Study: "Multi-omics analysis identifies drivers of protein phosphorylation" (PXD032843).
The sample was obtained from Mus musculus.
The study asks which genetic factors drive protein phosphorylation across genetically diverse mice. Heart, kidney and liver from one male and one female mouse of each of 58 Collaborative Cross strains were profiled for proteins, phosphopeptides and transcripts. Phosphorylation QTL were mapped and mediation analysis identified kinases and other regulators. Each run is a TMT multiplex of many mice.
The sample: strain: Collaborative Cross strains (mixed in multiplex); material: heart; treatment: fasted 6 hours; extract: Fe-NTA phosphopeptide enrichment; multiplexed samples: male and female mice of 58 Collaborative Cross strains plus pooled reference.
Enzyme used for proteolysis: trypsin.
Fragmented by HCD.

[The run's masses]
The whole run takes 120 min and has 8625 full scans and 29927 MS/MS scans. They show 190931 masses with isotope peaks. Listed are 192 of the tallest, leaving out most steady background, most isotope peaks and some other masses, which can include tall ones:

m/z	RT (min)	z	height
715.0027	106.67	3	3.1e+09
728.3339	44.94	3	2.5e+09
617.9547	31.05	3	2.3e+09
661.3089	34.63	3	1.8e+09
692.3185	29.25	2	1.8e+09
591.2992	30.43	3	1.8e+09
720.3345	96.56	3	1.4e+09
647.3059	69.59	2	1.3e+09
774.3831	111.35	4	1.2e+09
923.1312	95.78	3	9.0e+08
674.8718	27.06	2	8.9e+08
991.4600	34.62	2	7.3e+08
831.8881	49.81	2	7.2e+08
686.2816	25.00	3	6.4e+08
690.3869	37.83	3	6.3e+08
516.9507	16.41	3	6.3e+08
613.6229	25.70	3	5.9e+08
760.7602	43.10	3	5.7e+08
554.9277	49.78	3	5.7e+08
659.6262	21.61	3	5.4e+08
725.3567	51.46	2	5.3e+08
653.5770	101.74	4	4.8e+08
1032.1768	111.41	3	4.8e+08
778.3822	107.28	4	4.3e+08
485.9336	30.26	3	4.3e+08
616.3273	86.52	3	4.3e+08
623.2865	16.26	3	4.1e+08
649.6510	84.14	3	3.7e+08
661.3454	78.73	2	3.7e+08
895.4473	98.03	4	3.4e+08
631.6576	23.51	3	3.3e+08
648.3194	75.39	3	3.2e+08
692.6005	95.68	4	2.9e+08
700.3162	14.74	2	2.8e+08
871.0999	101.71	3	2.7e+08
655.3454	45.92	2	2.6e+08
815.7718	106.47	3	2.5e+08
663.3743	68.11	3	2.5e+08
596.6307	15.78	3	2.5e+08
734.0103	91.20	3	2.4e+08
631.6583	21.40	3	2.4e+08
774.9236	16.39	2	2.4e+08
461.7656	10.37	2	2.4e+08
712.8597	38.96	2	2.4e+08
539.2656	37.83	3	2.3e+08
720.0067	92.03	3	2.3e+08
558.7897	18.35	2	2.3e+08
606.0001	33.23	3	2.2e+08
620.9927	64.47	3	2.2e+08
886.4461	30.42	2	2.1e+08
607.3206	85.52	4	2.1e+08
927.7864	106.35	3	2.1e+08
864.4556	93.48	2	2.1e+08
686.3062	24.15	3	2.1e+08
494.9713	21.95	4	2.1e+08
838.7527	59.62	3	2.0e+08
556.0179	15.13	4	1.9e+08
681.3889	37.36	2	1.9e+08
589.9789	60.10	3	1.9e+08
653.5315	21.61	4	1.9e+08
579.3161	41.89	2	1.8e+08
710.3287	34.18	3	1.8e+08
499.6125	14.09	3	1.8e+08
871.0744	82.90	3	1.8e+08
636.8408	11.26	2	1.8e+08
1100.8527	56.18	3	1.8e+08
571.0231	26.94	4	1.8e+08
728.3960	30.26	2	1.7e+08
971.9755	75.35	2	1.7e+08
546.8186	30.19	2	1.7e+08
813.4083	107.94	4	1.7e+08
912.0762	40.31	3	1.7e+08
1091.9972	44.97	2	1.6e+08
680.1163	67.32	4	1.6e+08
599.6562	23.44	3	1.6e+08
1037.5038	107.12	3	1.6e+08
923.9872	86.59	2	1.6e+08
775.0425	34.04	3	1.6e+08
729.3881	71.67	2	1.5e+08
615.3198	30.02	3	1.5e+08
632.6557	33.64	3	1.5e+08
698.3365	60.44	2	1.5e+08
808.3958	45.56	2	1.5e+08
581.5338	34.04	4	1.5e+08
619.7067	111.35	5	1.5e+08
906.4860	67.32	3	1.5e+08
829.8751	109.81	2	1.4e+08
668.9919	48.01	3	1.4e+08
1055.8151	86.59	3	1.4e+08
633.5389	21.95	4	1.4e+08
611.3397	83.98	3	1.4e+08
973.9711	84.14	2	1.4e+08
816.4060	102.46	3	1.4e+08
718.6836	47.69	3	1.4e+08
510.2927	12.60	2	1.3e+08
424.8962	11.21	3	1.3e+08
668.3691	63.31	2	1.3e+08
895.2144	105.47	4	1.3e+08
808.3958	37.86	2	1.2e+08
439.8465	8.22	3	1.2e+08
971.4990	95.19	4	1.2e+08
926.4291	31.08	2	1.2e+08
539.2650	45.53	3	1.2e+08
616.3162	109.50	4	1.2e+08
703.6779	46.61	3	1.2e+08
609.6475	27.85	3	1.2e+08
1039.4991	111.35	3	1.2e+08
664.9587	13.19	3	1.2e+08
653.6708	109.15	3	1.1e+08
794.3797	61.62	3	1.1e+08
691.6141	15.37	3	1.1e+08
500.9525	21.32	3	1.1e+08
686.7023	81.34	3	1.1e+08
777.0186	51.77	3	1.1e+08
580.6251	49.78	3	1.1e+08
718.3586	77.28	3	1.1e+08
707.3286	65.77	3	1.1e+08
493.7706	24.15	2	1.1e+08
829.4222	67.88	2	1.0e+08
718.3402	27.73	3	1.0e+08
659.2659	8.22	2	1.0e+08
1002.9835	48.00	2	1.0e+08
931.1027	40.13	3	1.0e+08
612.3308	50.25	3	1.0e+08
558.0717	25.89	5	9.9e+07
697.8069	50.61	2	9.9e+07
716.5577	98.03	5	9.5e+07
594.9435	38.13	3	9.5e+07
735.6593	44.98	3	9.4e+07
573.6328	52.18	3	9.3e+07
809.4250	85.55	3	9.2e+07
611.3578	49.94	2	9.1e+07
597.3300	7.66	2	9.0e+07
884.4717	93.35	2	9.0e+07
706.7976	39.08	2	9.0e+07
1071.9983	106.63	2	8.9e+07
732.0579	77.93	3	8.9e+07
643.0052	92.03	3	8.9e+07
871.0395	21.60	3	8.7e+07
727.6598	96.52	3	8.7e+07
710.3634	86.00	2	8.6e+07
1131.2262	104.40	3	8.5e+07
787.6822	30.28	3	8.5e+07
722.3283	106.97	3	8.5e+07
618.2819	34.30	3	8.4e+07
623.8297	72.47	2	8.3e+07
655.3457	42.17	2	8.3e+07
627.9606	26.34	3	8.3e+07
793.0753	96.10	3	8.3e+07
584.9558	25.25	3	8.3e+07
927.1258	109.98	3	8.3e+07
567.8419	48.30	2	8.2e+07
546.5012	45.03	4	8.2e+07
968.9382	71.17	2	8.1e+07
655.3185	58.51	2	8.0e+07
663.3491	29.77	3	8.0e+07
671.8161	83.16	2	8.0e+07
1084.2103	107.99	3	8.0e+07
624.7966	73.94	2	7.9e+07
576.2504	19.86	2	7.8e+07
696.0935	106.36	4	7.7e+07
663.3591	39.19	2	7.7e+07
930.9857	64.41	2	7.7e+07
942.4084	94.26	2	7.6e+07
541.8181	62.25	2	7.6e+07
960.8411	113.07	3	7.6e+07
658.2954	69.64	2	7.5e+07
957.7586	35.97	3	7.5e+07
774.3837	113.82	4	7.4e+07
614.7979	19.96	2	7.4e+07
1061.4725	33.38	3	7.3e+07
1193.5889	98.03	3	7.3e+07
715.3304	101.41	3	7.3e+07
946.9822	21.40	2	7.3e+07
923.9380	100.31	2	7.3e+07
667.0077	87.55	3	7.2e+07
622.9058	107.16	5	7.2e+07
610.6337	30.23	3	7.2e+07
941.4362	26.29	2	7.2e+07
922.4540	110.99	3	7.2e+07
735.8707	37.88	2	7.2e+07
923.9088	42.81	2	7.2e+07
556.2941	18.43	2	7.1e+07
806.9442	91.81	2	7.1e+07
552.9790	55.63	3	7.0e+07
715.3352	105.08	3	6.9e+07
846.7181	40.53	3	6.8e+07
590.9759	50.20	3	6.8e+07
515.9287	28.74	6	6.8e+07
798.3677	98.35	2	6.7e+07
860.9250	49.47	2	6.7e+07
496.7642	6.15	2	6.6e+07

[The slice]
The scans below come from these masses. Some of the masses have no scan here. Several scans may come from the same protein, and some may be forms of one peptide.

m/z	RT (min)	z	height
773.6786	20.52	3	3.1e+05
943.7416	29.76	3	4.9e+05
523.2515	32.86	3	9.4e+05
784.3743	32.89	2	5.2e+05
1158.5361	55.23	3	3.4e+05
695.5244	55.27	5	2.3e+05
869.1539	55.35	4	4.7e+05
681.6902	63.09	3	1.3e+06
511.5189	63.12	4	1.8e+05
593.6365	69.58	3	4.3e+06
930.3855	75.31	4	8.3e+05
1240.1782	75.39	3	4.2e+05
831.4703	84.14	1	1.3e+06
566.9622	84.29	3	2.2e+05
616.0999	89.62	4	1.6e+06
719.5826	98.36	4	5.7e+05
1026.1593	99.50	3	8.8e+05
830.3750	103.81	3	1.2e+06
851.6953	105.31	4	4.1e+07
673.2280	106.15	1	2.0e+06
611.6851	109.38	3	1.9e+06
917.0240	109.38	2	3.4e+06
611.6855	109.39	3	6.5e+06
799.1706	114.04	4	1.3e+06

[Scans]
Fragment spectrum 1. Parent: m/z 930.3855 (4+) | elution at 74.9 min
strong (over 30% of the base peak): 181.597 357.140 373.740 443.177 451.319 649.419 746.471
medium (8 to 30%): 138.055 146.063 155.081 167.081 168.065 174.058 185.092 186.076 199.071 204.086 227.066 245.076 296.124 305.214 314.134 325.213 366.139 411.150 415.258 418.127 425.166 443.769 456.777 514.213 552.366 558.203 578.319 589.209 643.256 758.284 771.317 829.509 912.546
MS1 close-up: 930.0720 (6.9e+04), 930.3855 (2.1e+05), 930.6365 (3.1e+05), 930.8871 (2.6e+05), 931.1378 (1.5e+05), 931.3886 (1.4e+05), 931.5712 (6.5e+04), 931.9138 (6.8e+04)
Hits:
* [+42.0106]-MEDPSEEAEQPSGDPGMGMDSVEAGDTT[+79.9663]PPTK[+304.2071], 55%
Source protein: Phosphatase and actin regulator 4 (Phactr4, Q501J7), if the peptide is right
Fragment ions: 146.063 is a1, 155.081 is int PG, 167.081 is int PS-H2O, 174.058 is b1, 185.092 is int PS, 227.066 is int ED-H2O, 245.076 is int ED, 296.124 is int PSE-H2O, 305.214 is tag ion, 314.134 is int PSE, 325.213 is y3(2+), 357.140 is int PSGD, 373.740 is y4(2+), 415.258 is y5-H3PO4(2+), 418.127 is b3, 443.177 is int PSEE, 451.319 is y1, 514.213 is int PSEEA, 552.366 is y2, 589.209 is int PGMGMD, 643.256 is int PSEEAE, 649.419 is y3, 746.471 is y4, 829.509 is y5-H3PO4

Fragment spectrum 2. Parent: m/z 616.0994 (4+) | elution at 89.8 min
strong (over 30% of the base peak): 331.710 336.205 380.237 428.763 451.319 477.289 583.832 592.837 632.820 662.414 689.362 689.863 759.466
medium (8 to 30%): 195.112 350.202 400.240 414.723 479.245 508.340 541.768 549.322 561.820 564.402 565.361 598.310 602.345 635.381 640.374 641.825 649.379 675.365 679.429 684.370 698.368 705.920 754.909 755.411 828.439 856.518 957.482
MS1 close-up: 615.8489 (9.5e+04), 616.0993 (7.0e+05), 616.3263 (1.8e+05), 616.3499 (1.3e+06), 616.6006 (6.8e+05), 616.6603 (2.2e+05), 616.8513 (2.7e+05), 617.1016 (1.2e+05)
Hits:
* [+304.2071]-ARPTS[+79.9663]AGGLSLLPPPPGGK[+304.2071], 75%
* [+304.2071]-ARPT[+79.9663]SAGGLSLLPPPPGGK[+304.2071], 25%
Source protein: Adaptin ear-binding coat-associated protein 2 (Necap2, Q9D1J1)
Fragment ions (first sequence): 195.112 is int PP, 331.710 is y4(2+), 380.237 is y5(2+), 400.240 is b5-H3PO4(2+), 428.763 is y6(2+), 451.319 is y1, 477.289 is y7(2+), 508.340 is y2, 541.768 is b8(2+), 549.322 is b9-H3PO4(2+), 565.361 is y3, 592.837 is b10-H3PO4(2+), 598.310 is b9(2+), 632.820 is b10-H2O(2+), 641.825 is b10(2+), 649.379 is b11-H3PO4(2+), 662.414 is y4, 689.362 is b11-H2O(2+), 689.863 is b11-H2O(2+) 13C, 698.368 is b11(2+), 705.920 is b12-H3PO4(2+), 754.909 is b12(2+), 755.411 is b12(2+) 13C, 759.466 is y5, 856.518 is y6

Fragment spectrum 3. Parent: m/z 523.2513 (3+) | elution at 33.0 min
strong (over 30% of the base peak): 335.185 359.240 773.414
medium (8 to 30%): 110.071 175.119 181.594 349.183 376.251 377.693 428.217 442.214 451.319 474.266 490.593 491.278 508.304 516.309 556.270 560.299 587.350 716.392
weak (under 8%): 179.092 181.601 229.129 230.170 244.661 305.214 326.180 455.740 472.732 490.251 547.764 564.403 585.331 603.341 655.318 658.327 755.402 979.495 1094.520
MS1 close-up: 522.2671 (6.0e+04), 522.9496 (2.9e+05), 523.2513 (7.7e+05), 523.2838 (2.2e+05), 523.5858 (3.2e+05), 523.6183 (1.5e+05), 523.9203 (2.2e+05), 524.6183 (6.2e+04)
Hits:
* [+304.2071]-ADS[+79.9663]HGELDLAR, 99%
Source protein: Acyl-coenzyme A thioesterase 1 (Acot1, O55137) (or a close relative)
Fragment ions: 110.071 is Imm-H, 175.119 is y1, 229.129 is y2-NH3, 305.214 is tag ion, 349.183 is b4-H3PO4(2+), 359.240 is y3, 376.251 is b1, 377.693 is b5-H3PO4(2+), 442.214 is b6-H3PO4(2+), 455.740 is y8(2+), 474.266 is y4, 490.251 is y9-H3PO4(2+), 490.593 is p-H3PO4(3+), 491.278 is b2, 547.764 is y10-H3PO4(2+), 556.270 is b8-H3PO4(2+), 560.299 is b3-H3PO4, 587.350 is y5, 716.392 is y6, 755.402 is y7-H2O, 773.414 is y7, 979.495 is y9-H3PO4, 1094.520 is y10-H3PO4

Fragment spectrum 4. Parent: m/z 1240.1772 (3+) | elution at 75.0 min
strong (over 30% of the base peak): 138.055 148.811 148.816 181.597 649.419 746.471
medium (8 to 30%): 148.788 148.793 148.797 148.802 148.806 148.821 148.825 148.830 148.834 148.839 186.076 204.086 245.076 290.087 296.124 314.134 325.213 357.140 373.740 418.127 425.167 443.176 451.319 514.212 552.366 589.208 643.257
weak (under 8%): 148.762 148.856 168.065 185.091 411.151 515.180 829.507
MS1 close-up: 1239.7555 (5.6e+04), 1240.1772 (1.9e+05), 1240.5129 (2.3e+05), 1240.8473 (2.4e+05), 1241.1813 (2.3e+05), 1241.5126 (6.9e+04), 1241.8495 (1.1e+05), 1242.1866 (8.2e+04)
Hits:
* [+42.0106]-MEDPSEEAEQPSGDPGMGMDSVEAGDTT[+79.9663]PPTK[+304.2071], 55%
Source protein: Phosphatase and actin regulator 4 (Phactr4, Q501J7), if the peptide is right
Fragment ions: 296.124 is int PSE-H2O, 314.134 is int PSE, 325.213 is y3(2+), 357.140 is int PSGD, 373.740 is y4(2+), 418.127 is b3, 443.176 is int PSEE, 451.319 is y1, 514.212 is int PSEEA, 515.180 is b4, 552.366 is y2, 589.208 is int PGMGMD, 643.257 is int PSEEAE, 649.419 is y3, 746.471 is y4, 829.507 is y5-H3PO4

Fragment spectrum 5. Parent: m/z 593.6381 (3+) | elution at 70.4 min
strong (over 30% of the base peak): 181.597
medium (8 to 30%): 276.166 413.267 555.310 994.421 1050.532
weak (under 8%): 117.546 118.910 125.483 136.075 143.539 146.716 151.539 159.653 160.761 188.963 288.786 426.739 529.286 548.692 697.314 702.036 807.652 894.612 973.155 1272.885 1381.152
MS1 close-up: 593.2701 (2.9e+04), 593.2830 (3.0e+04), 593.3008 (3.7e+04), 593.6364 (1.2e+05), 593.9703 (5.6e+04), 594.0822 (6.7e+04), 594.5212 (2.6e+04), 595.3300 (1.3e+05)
Hits: unidentified

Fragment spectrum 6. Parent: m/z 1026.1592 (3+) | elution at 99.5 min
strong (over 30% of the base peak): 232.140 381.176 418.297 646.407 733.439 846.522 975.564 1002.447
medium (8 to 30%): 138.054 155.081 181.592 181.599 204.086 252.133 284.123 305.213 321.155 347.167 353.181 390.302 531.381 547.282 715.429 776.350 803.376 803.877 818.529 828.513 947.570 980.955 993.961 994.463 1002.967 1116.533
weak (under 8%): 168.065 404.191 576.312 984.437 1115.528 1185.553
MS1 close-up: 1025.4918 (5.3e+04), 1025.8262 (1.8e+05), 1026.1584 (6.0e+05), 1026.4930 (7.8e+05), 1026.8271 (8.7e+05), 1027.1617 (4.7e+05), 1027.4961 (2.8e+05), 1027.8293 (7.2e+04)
Hits:
* [+304.2071]-LLDSLEPPGEPGPSTS[+79.9663]IPENDTVDGR, 45%
* [+304.2071]-LLDSLEPPGEPGPS[+79.9663]TSIPENDTVDGR, 30%
* [+304.2071]-LLDSLEPPGEPGPST[+79.9663]SIPENDTVDGR, 15%
Source protein: TFG protein (Tfg, Q9Z1A1)
Fragment ions (first sequence): 155.081 is int PG, 232.140 is y2, 252.133 is int PPG, 284.123 is int PGE, 305.213 is tag ion, 347.167 is y3, 381.176 is int EPPG, 390.302 is a1, 418.297 is b1, 531.381 is b2, 547.282 is y5, 646.407 is b3, 715.429 is b4-H2O, 733.439 is b4, 776.350 is y7, 818.529 is a5, 828.513 is b5-H2O, 846.522 is b5, 947.570 is a6, 975.564 is b6, 984.437 is y9-H2O, 1002.447 is y9, 1115.528 is y10, 1116.533 is y10 13C

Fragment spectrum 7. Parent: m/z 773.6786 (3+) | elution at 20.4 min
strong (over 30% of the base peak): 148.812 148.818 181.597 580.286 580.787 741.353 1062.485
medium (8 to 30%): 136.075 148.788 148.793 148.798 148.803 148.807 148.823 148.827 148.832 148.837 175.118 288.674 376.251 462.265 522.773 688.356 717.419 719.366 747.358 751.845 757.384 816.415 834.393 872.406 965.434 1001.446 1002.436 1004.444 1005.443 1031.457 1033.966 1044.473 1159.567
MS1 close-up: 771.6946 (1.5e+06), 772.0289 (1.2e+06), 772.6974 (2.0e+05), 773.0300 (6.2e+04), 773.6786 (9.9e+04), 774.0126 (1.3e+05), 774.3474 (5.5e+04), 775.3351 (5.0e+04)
Hits:
* [+304.2071]-RDEQAAS[+79.9663]DPMDQETVSR, 99%
Source protein: Protein MON2 homolog (Mon2, Q80TL7)
Fragment ions: 175.118 is y1, 288.674 is b2(2+), 462.265 is y4, 522.773 is b7-H3PO4(2+), 580.286 is b8-H3PO4(2+), 580.787 is b8-H3PO4(2+) 13C, 688.356 is b3-NH3, 719.366 is y6, 751.845 is b11-H3PO4(2+), 816.415 is b4-NH3, 834.393 is y7, 965.434 is y8, 1044.473 is y9-H2O, 1062.485 is y9, 1159.567 is b8-H3PO4

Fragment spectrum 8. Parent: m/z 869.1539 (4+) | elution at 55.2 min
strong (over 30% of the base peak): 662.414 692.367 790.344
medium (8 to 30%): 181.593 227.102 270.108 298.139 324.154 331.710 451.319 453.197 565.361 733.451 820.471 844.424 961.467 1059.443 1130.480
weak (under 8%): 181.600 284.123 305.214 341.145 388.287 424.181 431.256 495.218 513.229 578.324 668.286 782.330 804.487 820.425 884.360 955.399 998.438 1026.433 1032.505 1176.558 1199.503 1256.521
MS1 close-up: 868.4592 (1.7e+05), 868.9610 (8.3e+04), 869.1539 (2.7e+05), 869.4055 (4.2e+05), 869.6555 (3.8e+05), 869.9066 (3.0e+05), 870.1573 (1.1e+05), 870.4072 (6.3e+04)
Hits:
* [+304.2071]-GS[+79.9663]FNPGDASGPEAAGSPPEEGGTSEAAPNK[+304.2071], 90%
Source protein: Rho GTPase-activating protein 45 (Arhgap45, Q3TBD2)
Fragment ions: 227.102 is int PE, 270.108 is int PGD, 284.123 is int GPE, 298.139 is int PEA, 305.214 is tag ion, 324.154 is int PPE, 331.710 is y3(2+), 341.145 is int PGDA, 431.256 is b2-H3PO4, 451.319 is y1, 453.197 is int PPEE, 513.229 is int PEAAGS, 565.361 is y2, 578.324 is b3-H3PO4, 662.414 is y3, 692.367 is b4-H3PO4, 733.451 is y4, 790.344 is b4, 804.487 is y5, 844.424 is y14(2+), 961.467 is b7-H3PO4, 1032.505 is b8-H3PO4, 1059.443 is b7, 1130.480 is b8, 1176.558 is b10-H3PO4, 1199.503 is b9-H2O, 1256.521 is b10-H2O

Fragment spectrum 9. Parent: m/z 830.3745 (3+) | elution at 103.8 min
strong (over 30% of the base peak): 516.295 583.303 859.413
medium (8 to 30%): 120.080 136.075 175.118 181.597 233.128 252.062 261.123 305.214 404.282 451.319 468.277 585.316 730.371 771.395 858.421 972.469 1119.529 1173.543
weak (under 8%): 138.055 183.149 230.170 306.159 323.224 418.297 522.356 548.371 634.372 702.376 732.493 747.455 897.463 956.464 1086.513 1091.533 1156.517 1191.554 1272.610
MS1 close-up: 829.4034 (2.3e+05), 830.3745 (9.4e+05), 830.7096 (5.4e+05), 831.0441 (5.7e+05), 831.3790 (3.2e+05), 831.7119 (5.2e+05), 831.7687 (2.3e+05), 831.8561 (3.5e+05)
Hits:
* [+304.2071]-YDFEPYVSNNSWS[+79.9663]PIMR, 99%
Source protein: Rho GTPase-activating protein 45 (Arhgap45, Q3TBD2)
Fragment ions: 120.080 is Imm-F, 136.075 is Imm-Y, 175.118 is y1, 233.128 is int PY-CO, 261.123 is int PY, 305.214 is tag ion, 306.159 is y2, 468.277 is b1, 516.295 is y4, 583.303 is b2, 585.316 is y5-H3PO4, 702.376 is a3, 730.371 is b3, 771.395 is y6-H3PO4, 858.421 is y7-H3PO4, 859.413 is b4, 956.464 is b5, 972.469 is y8-H3PO4, 1086.513 is y9-H3PO4, 1091.533 is a6, 1119.529 is b6, 1173.543 is y10-H3PO4, 1272.610 is y11-H3PO4

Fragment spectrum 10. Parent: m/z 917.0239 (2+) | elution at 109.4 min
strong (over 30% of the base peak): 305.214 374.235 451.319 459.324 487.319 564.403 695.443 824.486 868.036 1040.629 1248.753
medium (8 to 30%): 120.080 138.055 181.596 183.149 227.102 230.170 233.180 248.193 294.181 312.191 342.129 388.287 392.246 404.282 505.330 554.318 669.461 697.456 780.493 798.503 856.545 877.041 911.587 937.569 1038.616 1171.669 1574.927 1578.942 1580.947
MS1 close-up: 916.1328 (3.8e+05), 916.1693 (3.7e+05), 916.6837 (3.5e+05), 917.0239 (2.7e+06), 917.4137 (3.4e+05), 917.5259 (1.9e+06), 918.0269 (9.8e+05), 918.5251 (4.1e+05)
Hits:
* [+304.2071]-S[+79.9663]LPITIEMLK[+304.2071], 99%
Source protein: Phosphatase and actin regulator 4 (Phactr4, Q501J7)
Fragment ions: 294.181 is int PIT-H2O, 305.214 is tag ion, 312.191 is int PIT, 451.319 is y1, 487.319 is b2-H3PO4, 554.318 is int PITIE, 564.403 is y2, 695.443 is y3, 697.456 is b4-H3PO4, 798.503 is b5-H3PO4, 824.486 is y4, 868.036 is p-H3PO4(2+), 911.587 is b6-H3PO4, 937.569 is y5, 1038.616 is y6, 1040.629 is b7-H3PO4, 1171.669 is b8-H3PO4, 1248.753 is y8

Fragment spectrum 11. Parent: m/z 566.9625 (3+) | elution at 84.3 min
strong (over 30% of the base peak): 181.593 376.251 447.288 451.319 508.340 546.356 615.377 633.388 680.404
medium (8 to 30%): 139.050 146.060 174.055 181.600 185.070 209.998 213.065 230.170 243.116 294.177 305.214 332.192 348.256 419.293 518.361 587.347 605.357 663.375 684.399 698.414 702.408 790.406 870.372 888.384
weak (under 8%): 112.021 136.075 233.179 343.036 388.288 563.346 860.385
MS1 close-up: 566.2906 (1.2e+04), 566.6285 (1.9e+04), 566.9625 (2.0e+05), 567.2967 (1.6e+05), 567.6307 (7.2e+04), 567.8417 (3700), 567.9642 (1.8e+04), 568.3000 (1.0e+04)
Hits: not identified

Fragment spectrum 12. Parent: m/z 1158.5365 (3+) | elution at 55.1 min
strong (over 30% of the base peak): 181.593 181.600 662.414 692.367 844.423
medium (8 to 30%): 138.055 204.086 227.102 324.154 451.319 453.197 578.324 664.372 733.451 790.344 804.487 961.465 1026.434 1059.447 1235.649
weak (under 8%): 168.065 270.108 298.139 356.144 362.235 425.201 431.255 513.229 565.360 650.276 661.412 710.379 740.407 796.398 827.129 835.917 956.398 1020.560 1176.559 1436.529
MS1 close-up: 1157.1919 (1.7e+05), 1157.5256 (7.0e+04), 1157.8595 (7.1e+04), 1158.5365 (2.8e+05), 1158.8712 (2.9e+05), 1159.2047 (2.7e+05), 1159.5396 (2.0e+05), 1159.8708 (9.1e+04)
Same neutral mass as scan 8, in a different charge state and at about the same time. Shared peaks include that scan's b4, b7, y1, y2, y3, y4, y5 and y14(2+).
Hits:
* [+304.2071]-GS[+79.9663]FNPGDASGPEAAGSPPEEGGTSEAAPNK[+304.2071], 90%
Source protein: Rho GTPase-activating protein 45 (Arhgap45, Q3TBD2)
Fragment ions: 227.102 is int PE, 270.108 is int PGD, 298.139 is int PEA, 324.154 is int PPE, 356.144 is int PEE, 362.235 is b1, 431.255 is b2-H3PO4, 451.319 is y1, 453.197 is int PPEE, 513.229 is int PEAAGS, 565.360 is y2, 578.324 is b3-H3PO4, 662.414 is y3, 692.367 is b4-H3PO4, 733.451 is y4, 790.344 is b4, 804.487 is y5, 835.917 is y14-NH3(2+), 844.423 is y14(2+), 961.465 is b7-H3PO4, 1020.560 is y7, 1059.447 is b7, 1176.559 is b10-H3PO4, 1235.649 is y10

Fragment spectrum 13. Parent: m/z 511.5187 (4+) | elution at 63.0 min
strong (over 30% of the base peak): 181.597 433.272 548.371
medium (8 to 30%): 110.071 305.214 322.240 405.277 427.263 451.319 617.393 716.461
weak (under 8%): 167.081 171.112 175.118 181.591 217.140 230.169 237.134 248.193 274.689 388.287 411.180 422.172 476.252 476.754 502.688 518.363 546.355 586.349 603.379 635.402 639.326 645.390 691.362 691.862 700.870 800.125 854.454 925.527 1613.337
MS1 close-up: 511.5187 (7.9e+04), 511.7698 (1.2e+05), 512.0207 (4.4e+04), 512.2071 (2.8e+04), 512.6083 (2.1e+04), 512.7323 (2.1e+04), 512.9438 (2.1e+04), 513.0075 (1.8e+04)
Hits:
* [+304.2071]-QLGSEC[+57.0215]LHVS[+79.9663]PK[+304.2071], 99%
Source protein: Acyl-coenzyme A thioesterase 1 (Acot1, O55137)
Fragment ions: 110.071 is Imm-H, 171.112 is int LG, 237.134 is int HV, 274.689 is y2(2+), 305.214 is tag ion, 405.277 is a1, 411.180 is int C[+57.0215]LH, 427.263 is y5-H3PO4(2+), 433.272 is b1, 451.319 is y1, 476.252 is y5(2+), 476.754 is y5(2+) 13C, 518.363 is a2, 546.355 is b2, 548.371 is y2, 586.349 is b3-NH3, 603.379 is b3, 617.393 is y3-H3PO4, 716.461 is y4-H3PO4

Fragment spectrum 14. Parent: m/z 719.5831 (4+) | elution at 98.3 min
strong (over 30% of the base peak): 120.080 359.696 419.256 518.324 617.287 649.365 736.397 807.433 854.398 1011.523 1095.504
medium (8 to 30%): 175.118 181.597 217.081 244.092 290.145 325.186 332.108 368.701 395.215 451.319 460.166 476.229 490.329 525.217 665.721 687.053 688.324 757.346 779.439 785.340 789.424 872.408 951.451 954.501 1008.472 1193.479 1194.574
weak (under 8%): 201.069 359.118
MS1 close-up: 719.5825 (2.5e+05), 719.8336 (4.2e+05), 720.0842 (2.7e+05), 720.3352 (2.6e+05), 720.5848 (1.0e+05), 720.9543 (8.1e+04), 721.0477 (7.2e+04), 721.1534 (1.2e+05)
Hits:
* [+304.2071]-NVMSAFGLTDDQVSGPPS[+79.9663]APTEDR, 99%
Source protein: TFG protein (Tfg, Q9Z1A1)
Fragment ions: 120.080 is Imm-F, 175.118 is y1, 217.081 is int TD, 244.092 is int DQ, 290.145 is y2, 332.108 is int TDD, 359.118 is int DDQ, 419.256 is b1, 460.166 is int TDDQ, 476.229 is y9-H3PO4(2+), 490.329 is a2, 518.324 is b2, 525.217 is y9(2+), 617.287 is y5, 649.365 is b3, 688.324 is y6, 736.397 is b4, 757.346 is y7-H3PO4, 779.439 is a5, 789.424 is b5-H2O, 807.433 is b5, 854.398 is y8-H3PO4, 951.451 is y9-H3PO4, 954.501 is b6, 1008.472 is y10-H3PO4, 1011.523 is b7, 1095.504 is y11-H3PO4, 1193.479 is y11, 1194.574 is y12-H3PO4

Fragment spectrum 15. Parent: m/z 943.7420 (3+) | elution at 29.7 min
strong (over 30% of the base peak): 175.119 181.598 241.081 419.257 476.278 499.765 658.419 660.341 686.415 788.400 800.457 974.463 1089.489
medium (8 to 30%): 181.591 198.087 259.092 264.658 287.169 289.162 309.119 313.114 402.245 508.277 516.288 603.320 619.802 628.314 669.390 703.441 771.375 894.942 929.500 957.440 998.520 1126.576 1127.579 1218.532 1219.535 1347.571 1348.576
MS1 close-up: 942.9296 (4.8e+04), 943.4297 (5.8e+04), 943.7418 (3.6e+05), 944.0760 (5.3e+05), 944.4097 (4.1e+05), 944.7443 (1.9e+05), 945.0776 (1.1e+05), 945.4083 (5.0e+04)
Hits:
* [+304.2071]-NGPLNES[+79.9663]QEEEEDGEQGSNLNR, 99%
Source protein: Serine/threonine-protein kinase TAO3 (Taok3, Q8BYC6)
Fragment ions: 175.119 is y1, 241.081 is int EE-H2O, 259.092 is int EE, 289.162 is y2, 402.245 is y3, 419.257 is b1, 476.278 is b2, 516.288 is y4, 603.320 is y5, 658.419 is a4, 660.341 is y6, 669.390 is b4-NH3, 686.415 is b4, 771.375 is y7-NH3, 788.400 is y7, 800.457 is b5, 929.500 is b6, 957.440 is y9-NH3, 974.463 is y9, 998.520 is b7-H3PO4, 1089.489 is y10, 1126.576 is b8-H3PO4, 1127.579 is b8-H3PO4 13C, 1218.532 is y11, 1219.535 is y11 13C, 1347.571 is y12, 1348.576 is y12 13C

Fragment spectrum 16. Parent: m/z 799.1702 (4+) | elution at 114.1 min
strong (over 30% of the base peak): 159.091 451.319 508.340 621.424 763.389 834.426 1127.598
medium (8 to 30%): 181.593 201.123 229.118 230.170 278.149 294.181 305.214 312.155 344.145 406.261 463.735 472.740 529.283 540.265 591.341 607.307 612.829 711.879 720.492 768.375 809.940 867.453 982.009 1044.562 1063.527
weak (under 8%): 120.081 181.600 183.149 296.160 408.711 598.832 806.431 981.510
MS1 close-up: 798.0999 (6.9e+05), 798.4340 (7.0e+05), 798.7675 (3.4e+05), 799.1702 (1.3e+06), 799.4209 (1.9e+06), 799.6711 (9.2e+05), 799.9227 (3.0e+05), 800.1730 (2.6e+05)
Hits:
* [+304.2071]-TGQGDAPLT[+79.9663]PPTPVDLDLDWVLGK[+304.2071], 85%
Source protein: Phosphoribosylformylglycinamidine synthase (Pfas, Q5SUR0)
Fragment ions: 159.091 is Imm-W, 201.123 is int DL-CO, 229.118 is int DL, 278.149 is int PPT-H2O, 296.160 is int PPT, 305.214 is tag ion, 312.155 is int PVD, 344.145 is int DLD, 406.261 is b1, 451.319 is y1, 508.340 is y2, 540.265 is int PVDLD, 591.341 is b3, 607.307 is int PPTPVD, 621.424 is y3, 720.492 is y4, 763.389 is b5, 806.431 is a6, 834.426 is b6, 1044.562 is b8, 1127.598 is b9-H3PO4

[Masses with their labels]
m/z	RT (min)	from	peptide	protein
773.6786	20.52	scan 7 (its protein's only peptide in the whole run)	[+304.2071]-RDEQAAS[+79.9663]DPMDQETVSR	Mon2 (rests on one peptide)
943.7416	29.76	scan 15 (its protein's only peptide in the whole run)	[+304.2071]-NGPLNES[+79.9663]QEEEEDGEQGSNLNR	Taok3 (rests on one peptide)
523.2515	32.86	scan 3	[+304.2071]-ADS[+79.9663]HGELDLAR	Acot1 (or a close relative)
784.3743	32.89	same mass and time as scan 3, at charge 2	[+304.2071]-ADS[+79.9663]HGELDLAR	Acot1 (or a close relative)
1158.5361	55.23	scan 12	[+304.2071]-GS[+79.9663]FNPGDASGPEAAGSPPEEGGTSEAAPNK[+304.2071]	Arhgap45
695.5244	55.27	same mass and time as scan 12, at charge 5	[+304.2071]-GS[+79.9663]FNPGDASGPEAAGSPPEEGGTSEAAPNK[+304.2071]	Arhgap45
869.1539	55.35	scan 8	[+304.2071]-GS[+79.9663]FNPGDASGPEAAGSPPEEGGTSEAAPNK[+304.2071]	Arhgap45
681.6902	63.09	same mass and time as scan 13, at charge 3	[+304.2071]-QLGSEC[+57.0215]LHVS[+79.9663]PK[+304.2071]	Acot1
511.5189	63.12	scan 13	[+304.2071]-QLGSEC[+57.0215]LHVS[+79.9663]PK[+304.2071]	Acot1
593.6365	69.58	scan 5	no label	-
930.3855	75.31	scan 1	[+42.0106]-MEDPSEEAEQPSGDPGMGMDSVEAGDTT[+79.9663]PPTK[+304.2071] (uncertain)	Phactr4, if the peptide is right
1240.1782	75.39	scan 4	[+42.0106]-MEDPSEEAEQPSGDPGMGMDSVEAGDTT[+79.9663]PPTK[+304.2071] (uncertain)	Phactr4, if the peptide is right
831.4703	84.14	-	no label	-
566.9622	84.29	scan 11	no label	-
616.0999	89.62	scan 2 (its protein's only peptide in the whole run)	[+304.2071]-ARPTS[+79.9663]AGGLSLLPPPPGGK[+304.2071] (site uncertain)	Necap2 (rests on one peptide)
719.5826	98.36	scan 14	[+304.2071]-NVMSAFGLTDDQVSGPPS[+79.9663]APTEDR	Tfg
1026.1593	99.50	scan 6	[+304.2071]-LLDSLEPPGEPGPSTS[+79.9663]IPENDTVDGR (site uncertain)	Tfg
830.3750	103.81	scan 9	[+304.2071]-YDFEPYVSNNSWS[+79.9663]PIMR	Arhgap45
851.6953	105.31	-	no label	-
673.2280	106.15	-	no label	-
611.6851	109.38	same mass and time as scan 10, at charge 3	[+304.2071]-S[+79.9663]LPITIEMLK[+304.2071]	Phactr4
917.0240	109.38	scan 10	[+304.2071]-S[+79.9663]LPITIEMLK[+304.2071]	Phactr4
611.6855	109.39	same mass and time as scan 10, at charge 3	[+304.2071]-S[+79.9663]LPITIEMLK[+304.2071]	Phactr4
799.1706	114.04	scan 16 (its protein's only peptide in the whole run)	[+304.2071]-TGQGDAPLT[+79.9663]PPTPVDLDLDWVLGK[+304.2071]	Pfas (rests on one peptide)

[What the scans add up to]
- Scans 3 and 13: 2 peptides of Acyl-coenzyme A thioesterase 1 (Acot1, O55137). These scans cover residues 54-64 and 407-418 of its 419 residues. 1 of the peptides could also come from a close relative.
- Scans 6 and 14: 2 peptides of TFG protein (Tfg, Q9Z1A1). These scans cover residues 119-144 and 181-204 of its 397 residues.
- Scans 8, 9 and 12: 2 peptides of Rho GTPase-activating protein 45 (Arhgap45, Q3TBD2). These scans cover residues 556-572 and 576-605 of its 1116 residues.